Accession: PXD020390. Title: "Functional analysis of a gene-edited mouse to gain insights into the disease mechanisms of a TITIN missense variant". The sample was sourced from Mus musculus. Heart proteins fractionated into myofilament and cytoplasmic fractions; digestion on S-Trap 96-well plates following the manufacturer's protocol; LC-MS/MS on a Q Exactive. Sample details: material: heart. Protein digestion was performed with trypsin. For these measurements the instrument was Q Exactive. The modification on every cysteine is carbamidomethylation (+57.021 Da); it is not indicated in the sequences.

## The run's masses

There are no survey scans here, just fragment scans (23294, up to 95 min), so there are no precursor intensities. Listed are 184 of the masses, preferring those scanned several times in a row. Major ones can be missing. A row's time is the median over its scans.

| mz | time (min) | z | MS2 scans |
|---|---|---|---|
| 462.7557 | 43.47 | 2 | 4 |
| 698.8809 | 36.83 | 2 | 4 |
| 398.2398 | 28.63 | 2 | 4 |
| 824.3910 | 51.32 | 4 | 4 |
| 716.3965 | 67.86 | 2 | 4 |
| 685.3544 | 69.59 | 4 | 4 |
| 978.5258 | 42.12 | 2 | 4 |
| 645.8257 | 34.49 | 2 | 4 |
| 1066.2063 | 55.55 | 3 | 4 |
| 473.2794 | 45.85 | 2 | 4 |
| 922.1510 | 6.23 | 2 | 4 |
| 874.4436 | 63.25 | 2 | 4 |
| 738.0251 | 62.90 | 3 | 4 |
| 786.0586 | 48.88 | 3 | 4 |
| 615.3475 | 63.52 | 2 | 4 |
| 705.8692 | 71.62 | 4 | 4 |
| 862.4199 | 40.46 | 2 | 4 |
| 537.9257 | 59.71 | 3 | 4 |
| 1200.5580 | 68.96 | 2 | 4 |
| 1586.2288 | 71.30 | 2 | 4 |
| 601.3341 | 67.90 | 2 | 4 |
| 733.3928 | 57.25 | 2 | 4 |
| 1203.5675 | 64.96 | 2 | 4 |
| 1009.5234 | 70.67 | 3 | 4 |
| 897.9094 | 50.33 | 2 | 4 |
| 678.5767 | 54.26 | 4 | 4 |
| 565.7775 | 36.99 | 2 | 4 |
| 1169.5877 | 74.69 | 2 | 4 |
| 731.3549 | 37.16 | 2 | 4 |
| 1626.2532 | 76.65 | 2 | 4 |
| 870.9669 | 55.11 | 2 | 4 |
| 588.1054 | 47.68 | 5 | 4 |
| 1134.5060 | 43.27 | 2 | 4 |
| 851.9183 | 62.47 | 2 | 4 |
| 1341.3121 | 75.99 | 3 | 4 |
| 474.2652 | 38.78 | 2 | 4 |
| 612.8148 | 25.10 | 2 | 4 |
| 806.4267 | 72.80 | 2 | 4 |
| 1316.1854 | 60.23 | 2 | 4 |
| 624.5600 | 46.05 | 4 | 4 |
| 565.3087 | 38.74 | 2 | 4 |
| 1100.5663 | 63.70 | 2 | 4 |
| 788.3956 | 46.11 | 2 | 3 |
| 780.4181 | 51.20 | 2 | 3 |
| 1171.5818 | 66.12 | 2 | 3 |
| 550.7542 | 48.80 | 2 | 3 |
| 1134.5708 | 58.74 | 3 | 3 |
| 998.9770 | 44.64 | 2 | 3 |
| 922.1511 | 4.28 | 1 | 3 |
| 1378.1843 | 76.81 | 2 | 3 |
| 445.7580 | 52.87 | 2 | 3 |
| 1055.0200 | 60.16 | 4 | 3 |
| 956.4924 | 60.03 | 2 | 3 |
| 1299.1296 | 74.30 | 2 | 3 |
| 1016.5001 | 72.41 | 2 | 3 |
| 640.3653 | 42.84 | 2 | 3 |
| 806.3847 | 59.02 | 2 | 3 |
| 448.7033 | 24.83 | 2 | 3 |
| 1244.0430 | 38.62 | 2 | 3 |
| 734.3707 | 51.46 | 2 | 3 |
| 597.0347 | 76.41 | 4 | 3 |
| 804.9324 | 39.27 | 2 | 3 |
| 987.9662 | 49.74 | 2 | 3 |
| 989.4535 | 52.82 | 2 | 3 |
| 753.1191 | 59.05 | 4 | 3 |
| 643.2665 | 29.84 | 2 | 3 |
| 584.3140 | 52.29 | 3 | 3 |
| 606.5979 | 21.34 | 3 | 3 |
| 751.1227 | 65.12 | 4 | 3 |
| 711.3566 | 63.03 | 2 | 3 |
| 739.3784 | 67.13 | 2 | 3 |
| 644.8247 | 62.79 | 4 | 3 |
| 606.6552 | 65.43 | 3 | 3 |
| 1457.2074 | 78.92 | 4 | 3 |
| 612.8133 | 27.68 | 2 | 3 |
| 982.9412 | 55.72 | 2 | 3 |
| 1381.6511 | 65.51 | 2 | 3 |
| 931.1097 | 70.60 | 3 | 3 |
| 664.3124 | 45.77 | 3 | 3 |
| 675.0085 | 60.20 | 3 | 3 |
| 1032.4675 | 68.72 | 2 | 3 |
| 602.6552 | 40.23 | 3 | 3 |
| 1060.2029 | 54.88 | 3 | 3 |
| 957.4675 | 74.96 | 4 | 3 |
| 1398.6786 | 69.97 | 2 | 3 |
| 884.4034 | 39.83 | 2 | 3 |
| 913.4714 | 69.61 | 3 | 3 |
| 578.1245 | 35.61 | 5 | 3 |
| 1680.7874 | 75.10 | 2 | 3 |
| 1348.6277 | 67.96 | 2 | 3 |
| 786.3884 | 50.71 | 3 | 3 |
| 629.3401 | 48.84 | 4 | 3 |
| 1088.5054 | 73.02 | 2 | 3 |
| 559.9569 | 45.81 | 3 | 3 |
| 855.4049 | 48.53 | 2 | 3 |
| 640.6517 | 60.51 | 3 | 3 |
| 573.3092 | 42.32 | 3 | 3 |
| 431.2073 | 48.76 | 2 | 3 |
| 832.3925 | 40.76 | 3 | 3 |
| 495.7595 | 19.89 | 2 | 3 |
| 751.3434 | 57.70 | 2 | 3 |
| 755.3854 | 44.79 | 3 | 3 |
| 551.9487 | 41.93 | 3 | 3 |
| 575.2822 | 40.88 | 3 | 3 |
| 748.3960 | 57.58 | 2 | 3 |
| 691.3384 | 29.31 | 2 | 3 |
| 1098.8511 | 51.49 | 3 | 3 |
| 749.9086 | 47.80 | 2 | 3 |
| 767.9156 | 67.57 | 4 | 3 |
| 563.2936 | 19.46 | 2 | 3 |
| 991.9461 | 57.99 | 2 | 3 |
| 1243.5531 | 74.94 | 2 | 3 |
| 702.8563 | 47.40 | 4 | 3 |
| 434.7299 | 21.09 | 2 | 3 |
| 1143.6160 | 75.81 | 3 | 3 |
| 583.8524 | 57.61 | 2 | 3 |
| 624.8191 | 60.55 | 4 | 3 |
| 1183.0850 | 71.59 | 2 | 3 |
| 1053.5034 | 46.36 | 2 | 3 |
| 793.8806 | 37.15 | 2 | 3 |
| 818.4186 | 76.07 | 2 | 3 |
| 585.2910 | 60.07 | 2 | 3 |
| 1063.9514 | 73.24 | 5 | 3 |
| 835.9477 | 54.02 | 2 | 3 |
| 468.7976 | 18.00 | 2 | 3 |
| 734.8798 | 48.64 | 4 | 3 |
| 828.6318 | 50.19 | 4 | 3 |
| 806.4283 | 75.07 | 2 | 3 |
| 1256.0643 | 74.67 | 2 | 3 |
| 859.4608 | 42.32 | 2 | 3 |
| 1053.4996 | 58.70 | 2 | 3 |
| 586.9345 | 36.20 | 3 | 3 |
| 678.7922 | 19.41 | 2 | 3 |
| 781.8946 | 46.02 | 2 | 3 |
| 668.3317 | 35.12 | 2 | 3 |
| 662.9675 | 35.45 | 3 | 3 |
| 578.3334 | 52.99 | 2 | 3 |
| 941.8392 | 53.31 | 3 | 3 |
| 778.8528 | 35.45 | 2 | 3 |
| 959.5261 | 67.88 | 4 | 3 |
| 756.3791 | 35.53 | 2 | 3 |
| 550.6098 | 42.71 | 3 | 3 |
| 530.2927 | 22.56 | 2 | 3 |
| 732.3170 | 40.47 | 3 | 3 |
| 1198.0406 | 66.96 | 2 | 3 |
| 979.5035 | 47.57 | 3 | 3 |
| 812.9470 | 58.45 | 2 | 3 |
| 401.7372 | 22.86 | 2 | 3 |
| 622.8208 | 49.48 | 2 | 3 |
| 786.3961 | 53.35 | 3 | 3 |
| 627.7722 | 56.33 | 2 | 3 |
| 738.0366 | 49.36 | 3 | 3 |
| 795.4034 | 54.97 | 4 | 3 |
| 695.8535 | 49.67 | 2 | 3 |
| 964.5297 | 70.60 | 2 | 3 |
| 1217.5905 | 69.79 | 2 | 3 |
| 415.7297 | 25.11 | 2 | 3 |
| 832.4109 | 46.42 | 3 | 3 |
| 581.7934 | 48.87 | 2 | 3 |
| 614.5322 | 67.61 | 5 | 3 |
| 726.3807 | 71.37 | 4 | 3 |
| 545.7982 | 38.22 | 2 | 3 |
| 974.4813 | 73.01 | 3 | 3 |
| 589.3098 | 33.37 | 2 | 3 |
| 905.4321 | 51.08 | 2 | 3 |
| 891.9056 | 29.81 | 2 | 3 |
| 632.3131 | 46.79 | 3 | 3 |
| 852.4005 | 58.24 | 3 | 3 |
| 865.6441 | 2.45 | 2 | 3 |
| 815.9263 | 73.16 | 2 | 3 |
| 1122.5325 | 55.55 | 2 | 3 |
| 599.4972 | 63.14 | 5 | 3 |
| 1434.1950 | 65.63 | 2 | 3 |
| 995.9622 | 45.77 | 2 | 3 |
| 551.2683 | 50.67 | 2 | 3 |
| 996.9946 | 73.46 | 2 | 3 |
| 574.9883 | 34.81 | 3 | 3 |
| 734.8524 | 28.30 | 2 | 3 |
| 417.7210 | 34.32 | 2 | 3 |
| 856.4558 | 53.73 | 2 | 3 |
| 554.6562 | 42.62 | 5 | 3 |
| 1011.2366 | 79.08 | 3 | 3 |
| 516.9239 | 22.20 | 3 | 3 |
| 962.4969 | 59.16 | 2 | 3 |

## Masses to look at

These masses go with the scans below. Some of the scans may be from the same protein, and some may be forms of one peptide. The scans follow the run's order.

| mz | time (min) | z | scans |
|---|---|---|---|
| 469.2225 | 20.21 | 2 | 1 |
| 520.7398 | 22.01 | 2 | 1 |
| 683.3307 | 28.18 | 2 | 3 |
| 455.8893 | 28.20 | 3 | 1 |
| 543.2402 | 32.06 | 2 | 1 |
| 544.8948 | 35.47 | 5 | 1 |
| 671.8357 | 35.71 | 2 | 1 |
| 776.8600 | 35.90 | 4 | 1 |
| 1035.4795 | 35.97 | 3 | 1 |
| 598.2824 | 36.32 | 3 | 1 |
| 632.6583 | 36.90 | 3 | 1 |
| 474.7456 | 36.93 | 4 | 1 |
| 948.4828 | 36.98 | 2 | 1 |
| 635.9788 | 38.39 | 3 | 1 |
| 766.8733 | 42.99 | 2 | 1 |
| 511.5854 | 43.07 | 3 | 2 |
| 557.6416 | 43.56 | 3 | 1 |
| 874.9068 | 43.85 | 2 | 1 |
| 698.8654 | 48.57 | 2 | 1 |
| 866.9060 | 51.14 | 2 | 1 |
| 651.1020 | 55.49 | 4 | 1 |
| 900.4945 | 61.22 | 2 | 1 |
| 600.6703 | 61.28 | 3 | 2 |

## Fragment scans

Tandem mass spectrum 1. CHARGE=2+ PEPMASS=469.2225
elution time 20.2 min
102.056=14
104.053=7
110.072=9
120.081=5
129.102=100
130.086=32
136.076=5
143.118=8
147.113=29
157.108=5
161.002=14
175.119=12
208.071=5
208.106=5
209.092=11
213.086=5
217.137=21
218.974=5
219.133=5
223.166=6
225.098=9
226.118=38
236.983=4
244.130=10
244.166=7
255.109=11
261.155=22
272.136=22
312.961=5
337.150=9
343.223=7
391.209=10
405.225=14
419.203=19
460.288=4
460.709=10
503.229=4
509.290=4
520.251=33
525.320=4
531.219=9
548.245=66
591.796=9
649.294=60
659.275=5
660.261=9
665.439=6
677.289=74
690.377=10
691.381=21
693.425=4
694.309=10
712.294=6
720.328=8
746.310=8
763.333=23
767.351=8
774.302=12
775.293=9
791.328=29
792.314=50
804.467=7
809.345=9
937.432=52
Fragment annotation: 129.10 -> y1-H2O; 677.29 -> b5; 548.25 -> b4; 649.29 -> a5; 937.43 -> precursor; 520.25 -> a4; 130.09 -> y1-NH3; 147.11 -> y1; 791.33 -> b6; 763.33 -> a6; 272.14 -> b2; 261.16 -> y2; 419.20 -> b3; 102.06 -> immonium E; 774.30 -> b6-NH3; 255.11 -> b2-NH3; 460.71 -> precursor-NH3++; 244.13 -> y2-NH3; 391.21 -> a3; 660.26 -> b5-NH3; 531.22 -> b4-NH3; 120.08 -> immonium F; 659.28 -> b5-H2O
Peptide: RDFEENK (very strong)

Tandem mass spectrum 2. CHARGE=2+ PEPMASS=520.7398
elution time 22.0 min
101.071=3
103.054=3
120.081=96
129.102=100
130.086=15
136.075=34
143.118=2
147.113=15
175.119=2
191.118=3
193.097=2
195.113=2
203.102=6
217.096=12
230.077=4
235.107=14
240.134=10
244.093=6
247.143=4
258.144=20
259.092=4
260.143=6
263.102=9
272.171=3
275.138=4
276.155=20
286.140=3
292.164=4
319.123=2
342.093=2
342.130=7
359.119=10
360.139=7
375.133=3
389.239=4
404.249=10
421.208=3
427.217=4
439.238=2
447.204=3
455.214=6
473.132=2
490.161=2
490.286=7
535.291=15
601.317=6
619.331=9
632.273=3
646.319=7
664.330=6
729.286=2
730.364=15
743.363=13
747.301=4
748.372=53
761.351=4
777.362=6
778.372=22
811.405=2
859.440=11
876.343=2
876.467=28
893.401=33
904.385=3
Fragment annotation: 129.10 -> y1-H2O; 120.08 -> immonium F; 893.40 -> y7; 778.37 -> y6; 258.14 -> y2-H2O; 276.16 -> y2; 535.29 -> y4; 147.11 -> y1; 130.09 -> y1-NH3; 235.11 -> a2; 404.25 -> y3; 359.12 -> int(DNE); 263.10 -> b2; 646.32 -> y5-H2O; 244.09 -> int(NE); 664.33 -> y5; 260.14 -> int(MK); 230.08 -> int(DN); 761.35 -> y6-NH3; 375.13 -> int(NEM); 447.20 -> y7++; 490.16 -> int(DNEM)
Peptide: FDNEMKEK (very strong)

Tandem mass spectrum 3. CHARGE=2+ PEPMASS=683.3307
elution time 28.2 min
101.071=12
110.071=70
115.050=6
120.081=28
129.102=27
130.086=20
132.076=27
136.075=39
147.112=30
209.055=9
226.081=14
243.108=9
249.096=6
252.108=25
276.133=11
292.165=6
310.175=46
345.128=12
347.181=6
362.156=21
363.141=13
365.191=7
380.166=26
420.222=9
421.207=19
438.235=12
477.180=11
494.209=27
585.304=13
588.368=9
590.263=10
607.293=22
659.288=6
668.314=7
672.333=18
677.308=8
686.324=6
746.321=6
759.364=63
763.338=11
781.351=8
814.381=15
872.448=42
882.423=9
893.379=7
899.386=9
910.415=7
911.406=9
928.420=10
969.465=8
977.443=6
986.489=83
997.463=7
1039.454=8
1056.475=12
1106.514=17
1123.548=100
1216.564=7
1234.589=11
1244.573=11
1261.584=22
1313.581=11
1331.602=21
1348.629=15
Fragment annotation: 1123.55 -> y9; 986.49 -> y8; 110.07 -> immonium H; 759.36 -> y6; 310.18 -> y2; 872.45 -> y7; 136.08 -> immonium Y; 147.11 -> y1; 120.08 -> immonium F; 494.21 -> b4; 129.10 -> y1-H2O; 380.17 -> b3; 252.11 -> int(HN); 607.29 -> b5; 362.16 -> b3-H2O; 130.09 -> y1-NH3; 421.21 -> y3-NH3; 672.33 -> y5; 1106.51 -> y9-NH3; 226.08 -> b2-NH3; 363.14 -> b3-NH3; 585.30 -> y4; 1056.48 -> b9; 438.24 -> y3; 101.07 -> immonium Q; 477.18 -> b4-NH3; 276.13 -> int(FQ); 1234.59 -> y10-NH3; 763.34 -> b7-H2O; 928.42 -> b8; 590.26 -> b5-NH3; 420.22 -> y3-H2O; 243.11 -> b2; 969.47 -> y8-NH3; 781.35 -> b7; 1039.45 -> b9-NH3; 910.42 -> b8-H2O; 365.19 -> int(HNI); 292.17 -> y2-H2O
Peptide: NQHNISSFQYK (very strong)

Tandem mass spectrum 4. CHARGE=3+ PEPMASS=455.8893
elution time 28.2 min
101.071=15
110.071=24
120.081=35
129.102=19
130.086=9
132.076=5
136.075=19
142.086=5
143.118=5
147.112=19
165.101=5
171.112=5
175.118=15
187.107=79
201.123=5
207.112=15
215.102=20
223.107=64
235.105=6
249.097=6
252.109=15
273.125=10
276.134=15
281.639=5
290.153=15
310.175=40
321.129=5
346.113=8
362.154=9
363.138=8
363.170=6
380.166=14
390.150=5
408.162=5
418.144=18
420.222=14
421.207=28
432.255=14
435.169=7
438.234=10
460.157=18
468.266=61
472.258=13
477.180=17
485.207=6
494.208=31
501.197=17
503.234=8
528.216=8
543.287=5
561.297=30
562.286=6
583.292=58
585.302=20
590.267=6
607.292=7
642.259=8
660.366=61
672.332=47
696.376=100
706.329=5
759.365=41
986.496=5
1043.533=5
The same neutral mass as scan 3, at another charge and at about the same time. Shared peaks include scan 3's b5, y1, y2, y3, y4, y5, y6 and y8.
Fragment annotation: 672.33 -> y5; 759.37 -> y6; 310.18 -> y2; 120.08 -> immonium F; 494.21 -> b4; 421.21 -> y3-NH3; 110.07 -> immonium H; 585.30 -> y4; 129.10 -> y1-H2O; 136.08 -> immonium Y; 147.11 -> y1; 477.18 -> b4-NH3; 101.07 -> immonium Q; 420.22 -> y3-H2O; 380.17 -> b3; 438.23 -> y3; 130.09 -> y1-NH3; 362.15 -> b3-H2O; 363.14 -> b3-NH3; 607.29 -> b5; 590.27 -> b5-NH3; 986.50 -> y8
Peptide: NQHNISSFQYK (very strong)

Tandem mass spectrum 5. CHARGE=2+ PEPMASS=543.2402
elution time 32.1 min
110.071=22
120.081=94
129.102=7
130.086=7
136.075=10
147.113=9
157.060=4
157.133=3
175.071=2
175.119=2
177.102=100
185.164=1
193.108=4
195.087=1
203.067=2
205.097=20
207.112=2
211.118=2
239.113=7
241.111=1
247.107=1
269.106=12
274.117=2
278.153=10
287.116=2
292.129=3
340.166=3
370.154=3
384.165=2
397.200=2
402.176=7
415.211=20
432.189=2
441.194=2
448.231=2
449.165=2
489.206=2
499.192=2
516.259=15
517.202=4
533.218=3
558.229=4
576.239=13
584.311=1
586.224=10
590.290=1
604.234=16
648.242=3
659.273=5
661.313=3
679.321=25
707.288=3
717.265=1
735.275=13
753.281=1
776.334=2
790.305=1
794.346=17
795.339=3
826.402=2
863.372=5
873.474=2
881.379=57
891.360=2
Fragment annotation: 177.10 -> a2; 120.08 -> immonium F; 881.38 -> y7; 679.32 -> y5; 110.07 -> immonium H; 415.21 -> y3; 205.10 -> b2; 794.35 -> y6; 516.26 -> y4; 269.11 -> int(HM); 136.08 -> immonium Y; 278.15 -> y2; 147.11 -> y1; 239.11 -> int(TH); 130.09 -> y1-NH3; 129.10 -> y1-H2O; 402.18 -> int(YTH); 863.37 -> y7-H2O; 517.20 -> int(DYTH); 370.15 -> int(THM); 533.22 -> int(YTHM); 292.13 -> b3; 661.31 -> y5-H2O; 340.17 -> y5++; 441.19 -> y7++; 203.07 -> int(SD); 175.07 -> int(SD-CO); 384.17 -> int(YTH-H2O); 776.33 -> y6-H2O; 432.19 -> y7-H2O++; 397.20 -> y3-H2O; 211.12 -> int(TH-CO); 274.12 -> b3-H2O; 241.11 -> int(HM-CO)
Peptide: GFSDYTHMK (very strong)

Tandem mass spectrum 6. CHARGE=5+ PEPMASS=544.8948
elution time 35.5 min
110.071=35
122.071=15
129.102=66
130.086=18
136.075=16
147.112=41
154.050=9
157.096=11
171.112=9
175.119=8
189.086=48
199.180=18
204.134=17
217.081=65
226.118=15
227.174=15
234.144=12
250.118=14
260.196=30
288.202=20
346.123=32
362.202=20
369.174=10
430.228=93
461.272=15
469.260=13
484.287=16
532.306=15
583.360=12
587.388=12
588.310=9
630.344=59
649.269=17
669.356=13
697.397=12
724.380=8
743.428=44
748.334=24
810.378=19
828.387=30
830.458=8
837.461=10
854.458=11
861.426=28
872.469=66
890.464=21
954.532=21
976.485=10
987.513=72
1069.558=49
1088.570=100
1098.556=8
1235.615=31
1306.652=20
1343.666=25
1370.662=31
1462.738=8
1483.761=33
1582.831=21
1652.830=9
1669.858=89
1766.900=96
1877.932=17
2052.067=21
Fragment annotation: 1766.90 -> y17; 1669.86 -> y16; 129.10 -> y1-H2O; 1069.56 -> y20++; 147.11 -> y1; 110.07 -> immonium H; 1483.76 -> y14; 1370.66 -> y13; 2052.07 -> b19; 954.53 -> b9; 1582.83 -> y15; 362.20 -> y4; 130.09 -> y1-NH3; 1877.93 -> y18-H2O; 484.29 -> b5; 532.31 -> y6; 461.27 -> y5; 469.26 -> b9-NH3++; 669.36 -> y7; 583.36 -> b6; 697.40 -> b7; 234.14 -> y2; 1652.83 -> y16-NH3
Peptide: KGQGIVNKEPSVIGRPDFEHAVGASK (very strong)

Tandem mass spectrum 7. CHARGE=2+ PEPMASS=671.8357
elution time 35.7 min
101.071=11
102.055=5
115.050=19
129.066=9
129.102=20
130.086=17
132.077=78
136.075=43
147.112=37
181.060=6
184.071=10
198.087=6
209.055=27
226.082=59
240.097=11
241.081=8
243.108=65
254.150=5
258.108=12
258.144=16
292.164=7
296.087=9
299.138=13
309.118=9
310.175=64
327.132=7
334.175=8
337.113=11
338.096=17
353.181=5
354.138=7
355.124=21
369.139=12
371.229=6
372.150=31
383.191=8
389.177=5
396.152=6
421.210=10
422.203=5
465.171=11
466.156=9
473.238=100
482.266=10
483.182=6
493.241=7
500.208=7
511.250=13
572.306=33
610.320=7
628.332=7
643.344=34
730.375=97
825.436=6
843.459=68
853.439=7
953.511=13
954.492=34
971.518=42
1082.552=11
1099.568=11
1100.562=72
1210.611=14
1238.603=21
Fragment annotation: 473.24 -> y3; 730.38 -> y6; 1100.56 -> y9; 843.46 -> y7; 243.11 -> b2; 310.18 -> y2; 226.08 -> b2-NH3; 136.08 -> immonium Y; 971.52 -> y8; 147.11 -> y1; 954.49 -> y8-NH3; 643.34 -> y5; 572.31 -> y4; 372.15 -> b3; 355.12 -> b3-NH3; 129.10 -> y1-H2O; 130.09 -> y1-NH3; 258.14 -> int(SAV); 1210.61 -> y10-H2O; 299.14 -> int(YY-CO); 953.51 -> y8-H2O; 258.11 -> int(QE); 101.07 -> immonium Q; 1082.55 -> y9-H2O; 240.10 -> int(QE-H2O); 421.21 -> int(SAVY); 334.18 -> int(AVY); 292.16 -> y2-H2O; 327.13 -> int(YY); 354.14 -> b3-H2O; 500.21 -> b4; 483.18 -> b4-NH3; 371.23 -> int(LSAV); 102.06 -> immonium E
Peptide: NQEQLSAVYYK (very strong)

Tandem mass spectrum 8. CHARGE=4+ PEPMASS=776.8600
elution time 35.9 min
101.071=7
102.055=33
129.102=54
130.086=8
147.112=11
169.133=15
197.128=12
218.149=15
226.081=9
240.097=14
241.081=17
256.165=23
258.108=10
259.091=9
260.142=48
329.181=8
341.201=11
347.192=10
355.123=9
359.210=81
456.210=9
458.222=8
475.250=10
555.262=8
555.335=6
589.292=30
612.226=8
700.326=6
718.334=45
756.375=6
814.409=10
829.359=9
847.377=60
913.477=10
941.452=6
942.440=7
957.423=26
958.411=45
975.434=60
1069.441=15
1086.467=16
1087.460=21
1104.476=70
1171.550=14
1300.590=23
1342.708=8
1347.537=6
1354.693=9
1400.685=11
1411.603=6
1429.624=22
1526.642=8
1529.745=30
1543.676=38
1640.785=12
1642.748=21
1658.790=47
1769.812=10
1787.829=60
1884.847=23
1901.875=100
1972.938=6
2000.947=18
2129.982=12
Fragment annotation: 1901.88 -> b17; 359.21 -> b3; 1104.48 -> y9; 1787.83 -> b16; 975.43 -> y8; 847.38 -> y7; 129.10 -> y1-H2O; 260.14 -> b2; 1658.79 -> b15; 958.41 -> y8-NH3; 718.33 -> y6; 102.06 -> immonium E; 1529.75 -> b14; 589.29 -> y5; 957.42 -> y8-H2O; 1884.85 -> b17-NH3; 2000.95 -> b18; 241.08 -> int(EE-H2O); 1086.47 -> y9-H2O; 218.15 -> y2; 169.13 -> int(VP-CO); 240.10 -> int(EQ-H2O); 197.13 -> int(VP); 1640.79 -> b15-H2O; 2129.98 -> b19; 147.11 -> y1; 341.20 -> b3-H2O; 814.41 -> b8; 1769.81 -> b16-H2O; 475.25 -> y4; 258.11 -> int(EQ); 347.19 -> y3; 913.48 -> b9; 829.36 -> y7-H2O; 259.09 -> int(EE); 456.21 -> int(PVSGD); 458.22 -> y4-NH3; 329.18 -> y3-H2O; 130.09 -> y1-NH3; 942.44 -> b17-H2O++; 101.07 -> immonium Q; 756.38 -> b14-H2O++; 700.33 -> y6-H2O; 555.34 -> b5; 1972.94 -> a18
Peptide: MKVPVSGDVKEETEEENVEQEENQEAK (very strong)

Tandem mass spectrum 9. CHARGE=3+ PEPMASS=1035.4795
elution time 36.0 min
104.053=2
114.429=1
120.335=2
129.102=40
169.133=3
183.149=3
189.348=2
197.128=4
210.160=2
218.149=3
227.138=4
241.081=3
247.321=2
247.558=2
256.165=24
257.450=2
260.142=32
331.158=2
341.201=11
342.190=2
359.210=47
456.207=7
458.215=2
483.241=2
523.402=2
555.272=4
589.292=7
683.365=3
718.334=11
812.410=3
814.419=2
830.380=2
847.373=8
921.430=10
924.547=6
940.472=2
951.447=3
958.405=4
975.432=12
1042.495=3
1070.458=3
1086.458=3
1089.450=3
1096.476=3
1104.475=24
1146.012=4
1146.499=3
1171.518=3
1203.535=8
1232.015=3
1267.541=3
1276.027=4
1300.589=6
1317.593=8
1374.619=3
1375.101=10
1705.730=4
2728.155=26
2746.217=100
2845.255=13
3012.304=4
The same neutral mass as scan 8, at another charge and at about the same time. The peaks in common include scan 8's b3, b8, y2, y5, y6, y7, y8 and y9.
Fragment annotation: 2746.22 -> y24; 359.21 -> b3; 129.10 -> y1-H2O; 260.14 -> b2; 2728.16 -> y24-H2O; 1104.48 -> y9; 2845.26 -> y25; 975.43 -> y8; 718.33 -> y6; 341.20 -> b3-H2O; 1203.54 -> y10; 1317.59 -> y11; 847.37 -> y7; 589.29 -> y5; 456.21 -> int(PVSGD); 197.13 -> int(VP); 958.41 -> y8-NH3; 1146.01 -> y19++; 555.27 -> int(PVSGDV); 218.15 -> y2; 1232.02 -> y21++; 1096.48 -> y18++; 951.45 -> b17++; 1086.46 -> y9-H2O; 169.13 -> int(VP-CO); 342.19 -> b3-NH3; 814.42 -> b8; 104.05 -> immonium M
Peptide: MKVPVSGDVKEETEEENVEQEENQEAK (very strong)

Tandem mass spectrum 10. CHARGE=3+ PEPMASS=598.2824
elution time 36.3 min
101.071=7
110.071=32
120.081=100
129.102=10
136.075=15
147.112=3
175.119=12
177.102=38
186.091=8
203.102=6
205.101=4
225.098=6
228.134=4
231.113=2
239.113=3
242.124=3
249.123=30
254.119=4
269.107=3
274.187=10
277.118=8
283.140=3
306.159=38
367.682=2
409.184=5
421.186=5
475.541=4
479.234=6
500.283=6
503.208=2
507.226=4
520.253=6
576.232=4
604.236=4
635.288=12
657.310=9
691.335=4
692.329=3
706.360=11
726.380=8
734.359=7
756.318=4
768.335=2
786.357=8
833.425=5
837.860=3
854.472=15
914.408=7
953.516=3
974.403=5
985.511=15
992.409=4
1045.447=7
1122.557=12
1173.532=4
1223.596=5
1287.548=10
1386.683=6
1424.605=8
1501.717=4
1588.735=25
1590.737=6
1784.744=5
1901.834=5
Compared with scan 5, the neutral mass is about 707.36 Da heavier. Recurring here: that scan's b2. Shifted by that mass: that scan's y1 to 854.47 (y7 here), y2 to 985.51 (y8 here), y3 to 1122.56 (y9 here), y5 to 1386.68 (y11 here), y6 to 1501.72 (y12 here).
Fragment annotation: 120.08 -> immonium F; 177.10 -> a2; 110.07 -> immonium H; 1588.74 -> y13; 854.47 -> y7; 136.08 -> immonium Y; 985.51 -> y8; 1122.56 -> y9; 175.12 -> y1; 274.19 -> y2; 726.38 -> y6; 786.36 -> y13-NH3++; 1386.68 -> y11; 500.28 -> y4; 1501.72 -> y12; 205.10 -> b2; 269.11 -> int(HM); 239.11 -> int(TH)
Peptide: GFSDYTHMKEPPEVR (very strong)

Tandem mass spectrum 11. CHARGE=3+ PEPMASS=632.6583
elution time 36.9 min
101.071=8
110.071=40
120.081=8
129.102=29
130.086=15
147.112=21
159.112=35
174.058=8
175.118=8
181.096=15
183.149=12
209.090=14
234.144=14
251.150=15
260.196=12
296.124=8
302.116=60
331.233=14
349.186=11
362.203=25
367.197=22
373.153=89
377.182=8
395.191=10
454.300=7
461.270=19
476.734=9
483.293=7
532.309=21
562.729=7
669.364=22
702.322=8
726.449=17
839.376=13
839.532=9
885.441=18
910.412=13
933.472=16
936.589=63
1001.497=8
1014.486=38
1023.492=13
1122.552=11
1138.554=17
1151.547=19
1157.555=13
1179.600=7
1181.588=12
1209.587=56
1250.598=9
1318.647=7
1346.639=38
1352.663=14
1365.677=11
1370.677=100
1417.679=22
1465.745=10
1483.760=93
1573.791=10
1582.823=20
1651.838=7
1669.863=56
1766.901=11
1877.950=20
Compared with scan 6, this peptide measures about 824.48 Da lighter. Recurring here: scan 6's y5, y6, y7, y13, y14, y15, y16 and y17.
Fragment annotation: 1370.68 -> y13; 1483.76 -> y14; 1209.59 -> b11-H2O; 1669.86 -> y16; 110.07 -> immonium H; 1346.64 -> b12-H2O; 129.10 -> y1-H2O; 362.20 -> y4; 1417.68 -> b13-H2O; 669.36 -> y7; 532.31 -> y6; 147.11 -> y1; 1582.82 -> y15; 461.27 -> y5; 933.47 -> b9-H2O; 130.09 -> y1-NH3; 209.09 -> b2-H2O; 234.14 -> y2; 1352.66 -> y13-H2O; 1157.56 -> y11; 1766.90 -> y17; 395.19 -> b4-H2O; 1465.75 -> y14-H2O; 296.12 -> b3-H2O; 120.08 -> immonium F; 1651.84 -> y16-H2O
Peptide: EPSVIGRPDFEHAVGASK (very strong)
Further peaks fit a co-eluting peptide: VDIPISGKPLPK [z=2] - 454.30 -> y4; 726.45 -> y7; 839.53 -> y8; 936.59 -> y9

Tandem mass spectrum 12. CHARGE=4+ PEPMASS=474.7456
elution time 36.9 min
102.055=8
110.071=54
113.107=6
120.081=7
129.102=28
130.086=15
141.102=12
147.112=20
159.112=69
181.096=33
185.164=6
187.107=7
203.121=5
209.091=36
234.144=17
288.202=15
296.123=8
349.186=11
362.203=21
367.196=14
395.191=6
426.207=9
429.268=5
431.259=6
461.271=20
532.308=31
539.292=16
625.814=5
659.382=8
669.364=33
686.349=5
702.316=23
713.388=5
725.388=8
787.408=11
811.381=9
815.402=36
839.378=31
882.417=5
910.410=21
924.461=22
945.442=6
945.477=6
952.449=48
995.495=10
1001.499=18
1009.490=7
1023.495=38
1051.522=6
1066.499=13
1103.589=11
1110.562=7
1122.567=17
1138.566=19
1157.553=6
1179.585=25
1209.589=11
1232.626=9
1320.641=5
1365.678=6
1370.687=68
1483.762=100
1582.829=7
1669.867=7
The same neutral mass as scan 11, at another charge and at about the same time. Shared peaks include scan 11's y5, y6, y7, y11, y13, y14, y15 and y16.
Fragment annotation: 1483.76 -> y14; 159.11 -> int(SV-CO); 1370.69 -> y13; 110.07 -> immonium H; 209.09 -> b2-H2O; 669.36 -> y7; 532.31 -> y6; 129.10 -> y1-H2O; 362.20 -> y4; 461.27 -> y5; 147.11 -> y1; 234.14 -> y2; 130.09 -> y1-NH3; 1209.59 -> b11-H2O; 426.21 -> int(GRPD); 102.06 -> a1; 296.12 -> b3-H2O; 1582.83 -> y15; 187.11 -> int(SV); 1669.87 -> y16; 120.08 -> immonium F; 395.19 -> b4-H2O; 1157.55 -> y11; 945.48 -> y9
Peptide: EPSVIGRPDFEHAVGASK (very strong)

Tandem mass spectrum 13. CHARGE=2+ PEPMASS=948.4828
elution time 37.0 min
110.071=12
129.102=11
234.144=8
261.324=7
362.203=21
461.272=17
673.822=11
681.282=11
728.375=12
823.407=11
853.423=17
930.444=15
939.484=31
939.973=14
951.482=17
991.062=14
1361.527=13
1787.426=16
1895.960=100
Same neutral mass as scan 11, at another charge and at about the same time. Shared peaks include scan 11's y2, y4 and y5.
Fragment annotation: 1895.96 -> precursor; 939.48 -> precursor-H2O++; 362.20 -> y4; 461.27 -> y5; 951.48 -> b9; 939.97 -> precursor-NH3++; 110.07 -> immonium H; 129.10 -> y1-H2O; 673.82 -> b12-H2O++; 823.41 -> b16-NH3++; 234.14 -> y2
Peptide: EPSVIGRPDFEHAVGASK (weak)

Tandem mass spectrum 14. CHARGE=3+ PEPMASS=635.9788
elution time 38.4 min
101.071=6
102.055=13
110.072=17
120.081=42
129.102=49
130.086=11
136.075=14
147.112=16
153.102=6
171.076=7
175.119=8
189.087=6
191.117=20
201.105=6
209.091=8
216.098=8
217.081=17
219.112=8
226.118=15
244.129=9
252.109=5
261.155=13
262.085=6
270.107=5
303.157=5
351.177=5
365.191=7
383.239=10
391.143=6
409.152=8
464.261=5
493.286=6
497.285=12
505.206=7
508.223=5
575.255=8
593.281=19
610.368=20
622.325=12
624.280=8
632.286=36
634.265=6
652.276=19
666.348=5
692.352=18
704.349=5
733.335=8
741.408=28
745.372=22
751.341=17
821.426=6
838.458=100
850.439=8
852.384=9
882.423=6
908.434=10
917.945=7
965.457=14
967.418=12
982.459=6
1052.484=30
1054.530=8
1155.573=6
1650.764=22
Fragment annotation: 838.46 -> y7; 129.10 -> y1-H2O; 120.08 -> immonium F; 741.41 -> y6; 610.37 -> y5; 652.28 -> b5; 593.28 -> int(PMLNH); 692.35 -> y12-H2O++; 751.34 -> b6; 110.07 -> immonium H; 217.08 -> int(TD); 147.11 -> y1; 226.12 -> b2-H2O; 967.42 -> b8; 497.29 -> y4; 130.09 -> y1-NH3; 383.24 -> y3; 852.38 -> b7; 244.13 -> b2; 1054.53 -> y9; 624.28 -> a5; 733.34 -> b6-H2O; 409.15 -> int(CTF); 365.19 -> int(LNH); 505.21 -> b4; 1155.57 -> y10; 262.09 -> int(CT); 634.27 -> b5-H2O; 821.43 -> y7-NH3; 391.14 -> int(CTF-H2O); 189.09 -> int(TD-CO); 351.18 -> int(NHV); 252.11 -> int(NH); 508.22 -> int(CTFV); 464.26 -> int(LNHV)
Peptide: DKCTFVTDTPMLNHVK (very strong)
Further peaks fit a co-eluting peptide: KVQHELDEAEERADIAESQVNK [z=4] - 261.16 -> y2; 493.29 -> b4; 622.33 -> b5; 850.44 -> b7; 1650.76 -> b14

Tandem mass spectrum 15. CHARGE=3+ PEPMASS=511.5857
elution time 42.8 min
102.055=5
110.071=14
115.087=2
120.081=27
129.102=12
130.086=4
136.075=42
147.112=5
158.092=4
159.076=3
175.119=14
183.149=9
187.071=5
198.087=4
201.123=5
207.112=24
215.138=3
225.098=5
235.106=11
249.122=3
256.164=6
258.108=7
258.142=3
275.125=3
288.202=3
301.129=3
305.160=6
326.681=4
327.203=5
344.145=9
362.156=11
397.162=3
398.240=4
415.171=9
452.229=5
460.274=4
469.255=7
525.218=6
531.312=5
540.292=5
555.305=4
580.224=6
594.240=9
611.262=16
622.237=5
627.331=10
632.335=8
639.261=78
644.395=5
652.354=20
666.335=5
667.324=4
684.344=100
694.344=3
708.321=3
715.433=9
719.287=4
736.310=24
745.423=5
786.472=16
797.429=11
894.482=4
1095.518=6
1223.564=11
Fragment annotation: 684.34 -> y6; 639.26 -> b5; 136.08 -> immonium Y; 120.08 -> immonium F; 736.31 -> b6; 175.12 -> y1; 110.07 -> immonium H; 362.16 -> b3; 797.43 -> y7; 344.15 -> b3-H2O; 415.17 -> int(HYN); 469.26 -> y3; 305.16 -> y2-NH3; 525.22 -> b4; 540.29 -> y4; 452.23 -> y3-NH3; 225.10 -> b2; 622.24 -> b5-NH3; 666.34 -> y6-H2O; 719.29 -> b6-NH3; 894.48 -> y8; 158.09 -> y1-NH3; 667.32 -> y6-NH3; 301.13 -> int(HY); 275.13 -> int(HH); 708.32 -> a6; 159.08 -> int(SA); 258.14 -> int(LGS)
Peptide: SHHYNPLGSAFFR (very strong)

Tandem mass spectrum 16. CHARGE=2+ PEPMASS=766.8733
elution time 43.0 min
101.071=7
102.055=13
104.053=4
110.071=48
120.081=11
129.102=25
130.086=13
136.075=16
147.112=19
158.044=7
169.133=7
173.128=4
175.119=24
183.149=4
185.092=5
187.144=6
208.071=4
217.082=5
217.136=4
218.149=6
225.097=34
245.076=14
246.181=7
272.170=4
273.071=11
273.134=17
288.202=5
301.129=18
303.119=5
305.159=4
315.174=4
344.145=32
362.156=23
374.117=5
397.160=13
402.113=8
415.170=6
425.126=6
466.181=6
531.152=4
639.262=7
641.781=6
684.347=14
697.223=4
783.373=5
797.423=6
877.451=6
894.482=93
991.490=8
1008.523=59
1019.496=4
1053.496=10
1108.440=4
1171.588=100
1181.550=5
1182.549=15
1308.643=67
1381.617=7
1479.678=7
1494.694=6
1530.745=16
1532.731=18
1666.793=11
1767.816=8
Same neutral mass as scan 15, in a different charge state and at about the same time. Shared peaks include scan 15's b2, b3, b5, y1, y6, y7 and y8.
Fragment annotation: 1171.59 -> y10; 894.48 -> y8; 1308.64 -> y11; 1008.52 -> y9; 110.07 -> immonium H; 225.10 -> b2; 344.15 -> b3-H2O; 175.12 -> y1; 362.16 -> b3; 1532.73 -> precursor; 301.13 -> int(HY); 273.13 -> int(HY-CO); 136.08 -> immonium Y; 684.35 -> y6; 120.08 -> immonium F; 991.49 -> y9-NH3; 639.26 -> b5; 877.45 -> y8-NH3; 415.17 -> int(HYN); 797.42 -> y7; 305.16 -> y2-NH3
Peptide: SHHYNPLGSAFFR (very strong)

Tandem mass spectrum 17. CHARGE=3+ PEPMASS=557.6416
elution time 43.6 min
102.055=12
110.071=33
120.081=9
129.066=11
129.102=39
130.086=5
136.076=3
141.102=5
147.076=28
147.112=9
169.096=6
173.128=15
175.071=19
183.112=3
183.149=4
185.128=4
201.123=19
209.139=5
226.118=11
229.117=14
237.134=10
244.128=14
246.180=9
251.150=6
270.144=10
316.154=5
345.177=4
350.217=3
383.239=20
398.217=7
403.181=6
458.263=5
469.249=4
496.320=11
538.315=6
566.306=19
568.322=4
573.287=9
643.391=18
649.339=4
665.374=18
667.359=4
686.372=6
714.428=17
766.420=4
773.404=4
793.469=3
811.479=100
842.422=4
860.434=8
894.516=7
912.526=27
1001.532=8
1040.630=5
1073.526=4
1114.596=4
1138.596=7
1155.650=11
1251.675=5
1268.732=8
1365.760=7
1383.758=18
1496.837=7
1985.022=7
Fragment annotation: 811.48 -> y7; 129.10 -> y1-H2O; 110.07 -> immonium H; 147.08 -> a2; 912.53 -> y8; 383.24 -> y3; 566.31 -> int(PAFLH); 175.07 -> b2; 201.12 -> int(SL); 643.39 -> y5; 1383.76 -> y12; 665.37 -> int(PAFLHV); 714.43 -> y6; 173.13 -> int(SL-CO); 229.12 -> int(LD); 244.13 -> int(DK); 496.32 -> y4; 1155.65 -> y10; 237.13 -> int(HV); 270.14 -> b3-H2O; 120.08 -> immonium F; 246.18 -> y2; 147.11 -> y1; 860.43 -> b8; 1268.73 -> y11; 398.22 -> int(FLH); 1496.84 -> y13; 894.52 -> y8-H2O; 169.10 -> int(PA); 403.18 -> b4; 251.15 -> int(LH); 141.10 -> int(PA-CO); 1040.63 -> y9; 130.09 -> y1-NH3; 209.14 -> int(HV-CO); 842.42 -> b8-H2O; 345.18 -> int(DKT); 183.11 -> int(SL-H2O); 350.22 -> int(LHV)
Peptide: SSLDLDKTPAFLHVK (very strong)

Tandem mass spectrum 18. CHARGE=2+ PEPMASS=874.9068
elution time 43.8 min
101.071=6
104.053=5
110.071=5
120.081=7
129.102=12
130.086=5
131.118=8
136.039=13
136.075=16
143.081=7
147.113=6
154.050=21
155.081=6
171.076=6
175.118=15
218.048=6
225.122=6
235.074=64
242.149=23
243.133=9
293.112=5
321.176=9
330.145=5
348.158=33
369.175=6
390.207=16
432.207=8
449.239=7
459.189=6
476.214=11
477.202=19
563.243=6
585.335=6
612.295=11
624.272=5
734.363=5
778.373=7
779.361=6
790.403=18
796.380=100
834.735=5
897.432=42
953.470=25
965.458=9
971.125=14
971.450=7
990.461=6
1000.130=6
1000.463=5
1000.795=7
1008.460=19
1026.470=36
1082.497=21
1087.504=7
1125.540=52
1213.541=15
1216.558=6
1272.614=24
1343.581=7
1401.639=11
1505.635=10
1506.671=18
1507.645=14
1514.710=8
Fragment annotation: 796.38 -> y7; 235.07 -> b2; 1125.54 -> y10; 897.43 -> y8; 1026.47 -> y9; 348.16 -> b3; 1272.61 -> y11; 477.20 -> b4; 1008.46 -> y9-H2O; 136.08 -> immonium Y; 129.10 -> y1-H2O; 476.21 -> int(PSYQ); 1401.64 -> y12; 612.30 -> y5; 243.13 -> int(LE); 321.18 -> y3; 432.21 -> y4-NH3; 449.24 -> y4; 778.37 -> y7-H2O; 120.08 -> immonium F; 147.11 -> y1; 459.19 -> b4-H2O; 171.08 -> b2-CH4SO; 225.12 -> int(LE-H2O); 101.07 -> immonium Q; 563.24 -> int(PSYQS); 779.36 -> y7-NH3; 330.15 -> b3-H2O; 624.27 -> b5; 130.09 -> y1-NH3; 104.05 -> immonium M
Peptide: SM[+15.9949]LEFVETPSYQSSK (very strong)

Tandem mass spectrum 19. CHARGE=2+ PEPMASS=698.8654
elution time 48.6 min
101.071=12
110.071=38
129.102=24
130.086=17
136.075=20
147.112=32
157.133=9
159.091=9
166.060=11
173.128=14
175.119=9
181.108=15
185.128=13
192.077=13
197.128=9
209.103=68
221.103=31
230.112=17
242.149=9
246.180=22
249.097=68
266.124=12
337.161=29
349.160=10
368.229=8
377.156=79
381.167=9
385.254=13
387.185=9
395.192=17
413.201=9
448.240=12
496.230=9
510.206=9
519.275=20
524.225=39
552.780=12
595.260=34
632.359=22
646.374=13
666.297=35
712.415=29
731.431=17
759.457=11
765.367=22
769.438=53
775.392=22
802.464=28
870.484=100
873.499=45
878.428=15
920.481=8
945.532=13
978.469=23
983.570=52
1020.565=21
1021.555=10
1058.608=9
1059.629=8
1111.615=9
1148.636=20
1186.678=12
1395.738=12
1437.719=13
Fragment annotation: 377.16 -> b3; 249.10 -> b2; 873.50 -> y9; 524.23 -> b4; 110.07 -> immonium H; 666.30 -> b6; 595.26 -> b5; 147.11 -> y1; 221.10 -> a2; 802.46 -> y8; 129.10 -> y1-H2O; 632.36 -> y6; 765.37 -> b7; 246.18 -> y2; 1020.57 -> y10; 1148.64 -> y11; 519.28 -> y5; 130.09 -> y1-NH3; 731.43 -> y7; 101.07 -> immonium Q; 266.12 -> int(HQ); 448.24 -> y4; 349.16 -> a3; 496.23 -> a4; 242.15 -> int(AAV); 387.19 -> int(LASD)
Peptide: [-17.0265]-QHQFAAVLASDVK (very strong)
Further peaks fit a co-eluting peptide: LATQLTGPVMPIR [z=2] - 175.12 -> y1; 185.13 -> b2; 385.25 -> y3; 712.42 -> y6; 769.44 -> y7; 870.48 -> y8; 983.57 -> y9

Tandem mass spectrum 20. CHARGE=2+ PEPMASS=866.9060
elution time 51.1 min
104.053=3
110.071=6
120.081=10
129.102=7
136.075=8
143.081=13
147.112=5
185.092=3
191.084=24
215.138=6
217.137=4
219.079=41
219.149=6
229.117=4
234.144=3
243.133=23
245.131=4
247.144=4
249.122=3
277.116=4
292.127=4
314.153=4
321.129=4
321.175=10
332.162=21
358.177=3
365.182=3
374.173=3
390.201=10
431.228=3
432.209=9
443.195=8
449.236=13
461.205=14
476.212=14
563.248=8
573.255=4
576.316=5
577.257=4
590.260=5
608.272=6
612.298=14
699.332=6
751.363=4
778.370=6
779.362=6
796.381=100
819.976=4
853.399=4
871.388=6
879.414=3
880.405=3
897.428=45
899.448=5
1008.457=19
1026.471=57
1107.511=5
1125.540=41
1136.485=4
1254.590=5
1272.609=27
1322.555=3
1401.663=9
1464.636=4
Compared with scan 18, this peptide measures about 16.00 Da lighter. Shared peaks include scan 18's y4, y5, y7, y8, y9, y10, y11 and y12. Moved by the same mass: that scan's b2 to 219.08, b3 to 332.16, b4 to 461.21, b5 to 608.27.
Fragment annotation: 796.38 -> y7; 1026.47 -> y9; 897.43 -> y8; 1125.54 -> y10; 219.08 -> b2; 1272.61 -> y11; 191.08 -> a2; 243.13 -> int(LE); 332.16 -> b3; 1008.46 -> y9-H2O; 461.21 -> b4; 476.21 -> int(PSYQ); 612.30 -> y5; 449.24 -> y4; 321.18 -> y3; 120.08 -> immonium F; 390.20 -> int(LEF); 432.21 -> y4-NH3; 1401.66 -> y12; 563.25 -> int(PSYQS); 443.20 -> b4-H2O; 136.08 -> immonium Y; 129.10 -> y1-H2O; 779.36 -> y7-NH3; 778.37 -> y7-H2O; 699.33 -> y6; 608.27 -> b5; 215.14 -> int(LE-CO); 219.15 -> int(FV-CO); 1254.59 -> y11-H2O; 147.11 -> y1; 590.26 -> b5-H2O; 314.15 -> b3-H2O; 277.12 -> int(EF); 292.13 -> int(YQ); 247.14 -> int(FV); 245.13 -> int(ML); 229.12 -> int(VE); 217.14 -> int(ML-CO); 249.12 -> int(EF-CO); 104.05 -> immonium M; 185.09 -> int(PS); 431.23 -> y4-H2O; 374.17 -> int(MLE); 879.41 -> y8-H2O; 880.41 -> y8-NH3; 234.14 -> y2
Peptide: SMLEFVETPSYQSSK (very strong)

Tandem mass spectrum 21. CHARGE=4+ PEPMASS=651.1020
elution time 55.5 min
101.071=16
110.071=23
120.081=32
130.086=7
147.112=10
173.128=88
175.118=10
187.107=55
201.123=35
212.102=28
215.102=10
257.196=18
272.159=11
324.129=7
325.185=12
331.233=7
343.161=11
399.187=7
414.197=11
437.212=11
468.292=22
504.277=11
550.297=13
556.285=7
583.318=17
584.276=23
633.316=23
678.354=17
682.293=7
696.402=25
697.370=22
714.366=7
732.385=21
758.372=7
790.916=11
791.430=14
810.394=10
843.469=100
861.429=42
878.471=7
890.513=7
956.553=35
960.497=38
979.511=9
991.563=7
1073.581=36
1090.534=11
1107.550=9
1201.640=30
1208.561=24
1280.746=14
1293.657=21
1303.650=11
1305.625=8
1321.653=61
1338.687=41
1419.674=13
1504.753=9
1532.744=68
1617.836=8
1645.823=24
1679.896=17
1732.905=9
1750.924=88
Fragment annotation: 843.47 -> y7; 1532.74 -> b14; 1321.65 -> b12; 187.11 -> a2; 956.55 -> y8; 120.08 -> immonium F; 212.10 -> int(PN); 696.40 -> y6; 1208.56 -> b11; 1645.82 -> b15; 110.07 -> immonium H; 468.29 -> y4; 1293.66 -> a12; 583.32 -> y5; 101.07 -> immonium Q; 325.19 -> int(LPN); 1303.65 -> b12-H2O; 343.16 -> b3; 437.21 -> int(LDHA); 414.20 -> b4; 215.10 -> b2; 147.11 -> y1; 810.39 -> b7; 1504.75 -> a14; 1617.84 -> a15; 758.37 -> b14-NH3++; 324.13 -> int(DHA); 130.09 -> y1-NH3; 682.29 -> b6; 331.23 -> y3; 399.19 -> int(PVSD)
Peptide: DVQAMHKPVSDLPNLLFLDHALK (very strong)

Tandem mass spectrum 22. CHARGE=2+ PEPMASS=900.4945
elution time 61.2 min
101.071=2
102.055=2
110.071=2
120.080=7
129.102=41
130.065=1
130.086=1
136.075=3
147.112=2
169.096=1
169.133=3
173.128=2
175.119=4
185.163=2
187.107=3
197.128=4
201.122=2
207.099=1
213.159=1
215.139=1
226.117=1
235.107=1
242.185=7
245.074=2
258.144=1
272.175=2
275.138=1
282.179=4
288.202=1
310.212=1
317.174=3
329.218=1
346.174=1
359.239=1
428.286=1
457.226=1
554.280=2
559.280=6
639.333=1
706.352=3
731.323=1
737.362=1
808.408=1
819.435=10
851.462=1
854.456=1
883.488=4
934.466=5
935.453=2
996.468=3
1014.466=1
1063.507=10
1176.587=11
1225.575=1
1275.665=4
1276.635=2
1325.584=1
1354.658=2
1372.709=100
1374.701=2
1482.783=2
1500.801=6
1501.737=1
Fragment annotation: 1372.71 -> y12; 1176.59 -> y10; 1063.51 -> y9; 819.44 -> y7; 242.19 -> int(LK); 1500.80 -> y13; 934.47 -> y8; 175.12 -> y1; 1275.67 -> y11; 282.18 -> b3-H2O; 197.13 -> int(PV); 706.35 -> y6; 187.11 -> b2; 169.13 -> int(PV-CO); 1482.78 -> y13-H2O; 201.12 -> int(SL); 102.06 -> immonium E; 245.07 -> int(ED); 185.16 -> int(VI-CO); 554.28 -> int(PVIED); 173.13 -> int(SL-CO); 310.21 -> int(PVI); 329.22 -> int(SLK); 169.10 -> b2-H2O; 213.16 -> int(VI); 457.23 -> int(VIED); 428.29 -> b4; 359.24 -> y3
Peptide: VSLKPVIEDLSMELAR (strong)

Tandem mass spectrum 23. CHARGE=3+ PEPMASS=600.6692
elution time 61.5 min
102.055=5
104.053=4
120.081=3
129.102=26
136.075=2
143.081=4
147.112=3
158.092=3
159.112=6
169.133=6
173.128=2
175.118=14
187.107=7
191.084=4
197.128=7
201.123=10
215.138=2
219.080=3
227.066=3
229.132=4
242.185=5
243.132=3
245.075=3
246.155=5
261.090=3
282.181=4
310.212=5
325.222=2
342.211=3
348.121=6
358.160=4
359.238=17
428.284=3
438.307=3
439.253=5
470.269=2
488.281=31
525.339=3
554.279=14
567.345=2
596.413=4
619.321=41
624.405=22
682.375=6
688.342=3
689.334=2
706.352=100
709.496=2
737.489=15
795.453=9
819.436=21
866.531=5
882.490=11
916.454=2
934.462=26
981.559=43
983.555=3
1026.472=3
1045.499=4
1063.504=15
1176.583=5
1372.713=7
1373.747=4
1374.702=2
The same neutral mass as scan 22, in a different charge state and at about the same time. Shared peaks include scan 22's y1, y3, y6, y7, y8, y9, y10 and y12.
Fragment annotation: 706.35 -> y6; 981.56 -> b9; 619.32 -> y5; 488.28 -> y4; 934.46 -> y8; 624.41 -> b6; 819.44 -> y7; 359.24 -> y3; 737.49 -> b7; 1063.50 -> y9; 554.28 -> int(PVIED); 175.12 -> y1; 201.12 -> int(SL); 187.11 -> b2; 1372.71 -> y12; 197.13 -> int(PV); 169.13 -> int(PV-CO); 348.12 -> int(SME); 159.11 -> a2; 242.19 -> int(LK); 1176.58 -> y10; 246.16 -> y2; 439.25 -> int(PVIE); 310.21 -> int(PVI); 866.53 -> b8; 102.06 -> immonium E; 191.08 -> int(SM-CO); 282.18 -> b3-H2O; 104.05 -> immonium M; 1045.50 -> y9-H2O; 596.41 -> a6; 358.16 -> int(IED); 229.13 -> y2-NH3; 245.08 -> int(ED); 688.34 -> y6-H2O; 158.09 -> y1-NH3; 428.28 -> b4; 219.08 -> int(SM); 525.34 -> b5; 342.21 -> y3-NH3; 261.09 -> int(ME); 438.31 -> int(LKPV); 243.13 -> int(IE); 227.07 -> int(ED-H2O); 325.22 -> int(KPV); 470.27 -> y4-H2O; 173.13 -> int(SL-CO); 709.50 -> a7; 916.45 -> y8-H2O; 215.14 -> int(IE-CO)
Peptide: VSLKPVIEDLSMELAR (very strong)

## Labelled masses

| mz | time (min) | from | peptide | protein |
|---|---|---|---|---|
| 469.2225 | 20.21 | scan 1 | RDFEENK | Nebl |
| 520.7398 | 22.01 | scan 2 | FDNEMKEK | Nebl |
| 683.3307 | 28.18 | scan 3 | NQHNISSFQYK | a variant or close relative of Nebl |
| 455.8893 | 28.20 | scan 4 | NQHNISSFQYK | a variant or close relative of Nebl |
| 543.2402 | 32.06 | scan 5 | GFSDYTHMK | Nebl |
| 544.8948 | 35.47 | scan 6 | KGQGIVNKEPSVIGRPDFEHAVGASK | Nebl |
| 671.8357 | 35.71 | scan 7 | NQEQLSAVYYK | a variant or close relative of Nebl |
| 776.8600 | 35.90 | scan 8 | MKVPVSGDVKEETEEENVEQEENQEAK | Nebl |
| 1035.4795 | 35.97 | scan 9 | MKVPVSGDVKEETEEENVEQEENQEAK | Nebl |
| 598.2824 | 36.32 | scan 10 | GFSDYTHMKEPPEVR | Nebl |
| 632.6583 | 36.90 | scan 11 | EPSVIGRPDFEHAVGASK | Nebl |
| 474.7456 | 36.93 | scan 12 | EPSVIGRPDFEHAVGASK | Nebl |
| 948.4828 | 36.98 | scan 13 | EPSVIGRPDFEHAVGASK (uncertain) | Nebl, if the peptide is right |
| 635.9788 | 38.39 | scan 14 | DKCTFVTDTPMLNHVK | Nebl |
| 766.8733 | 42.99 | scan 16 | SHHYNPLGSAFFR | Nebl |
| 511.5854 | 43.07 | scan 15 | SHHYNPLGSAFFR | Nebl |
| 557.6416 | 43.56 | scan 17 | SSLDLDKTPAFLHVK | Nebl |
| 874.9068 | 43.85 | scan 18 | SM[+15.9949]LEFVETPSYQSSK | Nebl |
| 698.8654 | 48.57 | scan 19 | [-17.0265]-QHQFAAVLASDVK | Nebl |
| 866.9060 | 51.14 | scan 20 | SMLEFVETPSYQSSK | Nebl |
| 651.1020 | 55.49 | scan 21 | DVQAMHKPVSDLPNLLFLDHALK | Nebl |
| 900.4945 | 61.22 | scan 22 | VSLKPVIEDLSMELAR | Nebl |
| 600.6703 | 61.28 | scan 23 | VSLKPVIEDLSMELAR | Nebl |

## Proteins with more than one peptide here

- Scans 1, 2, 3, 4, 5, 6, 7, 8, 9, 10, 11, 12, 14, 15, 16, 17, 18, 19, 20, 21, 22 and 23: 16 peptides of Nebulette (Nebl, B7ZCI2) or of its close relatives. Scan 13 may belong here too.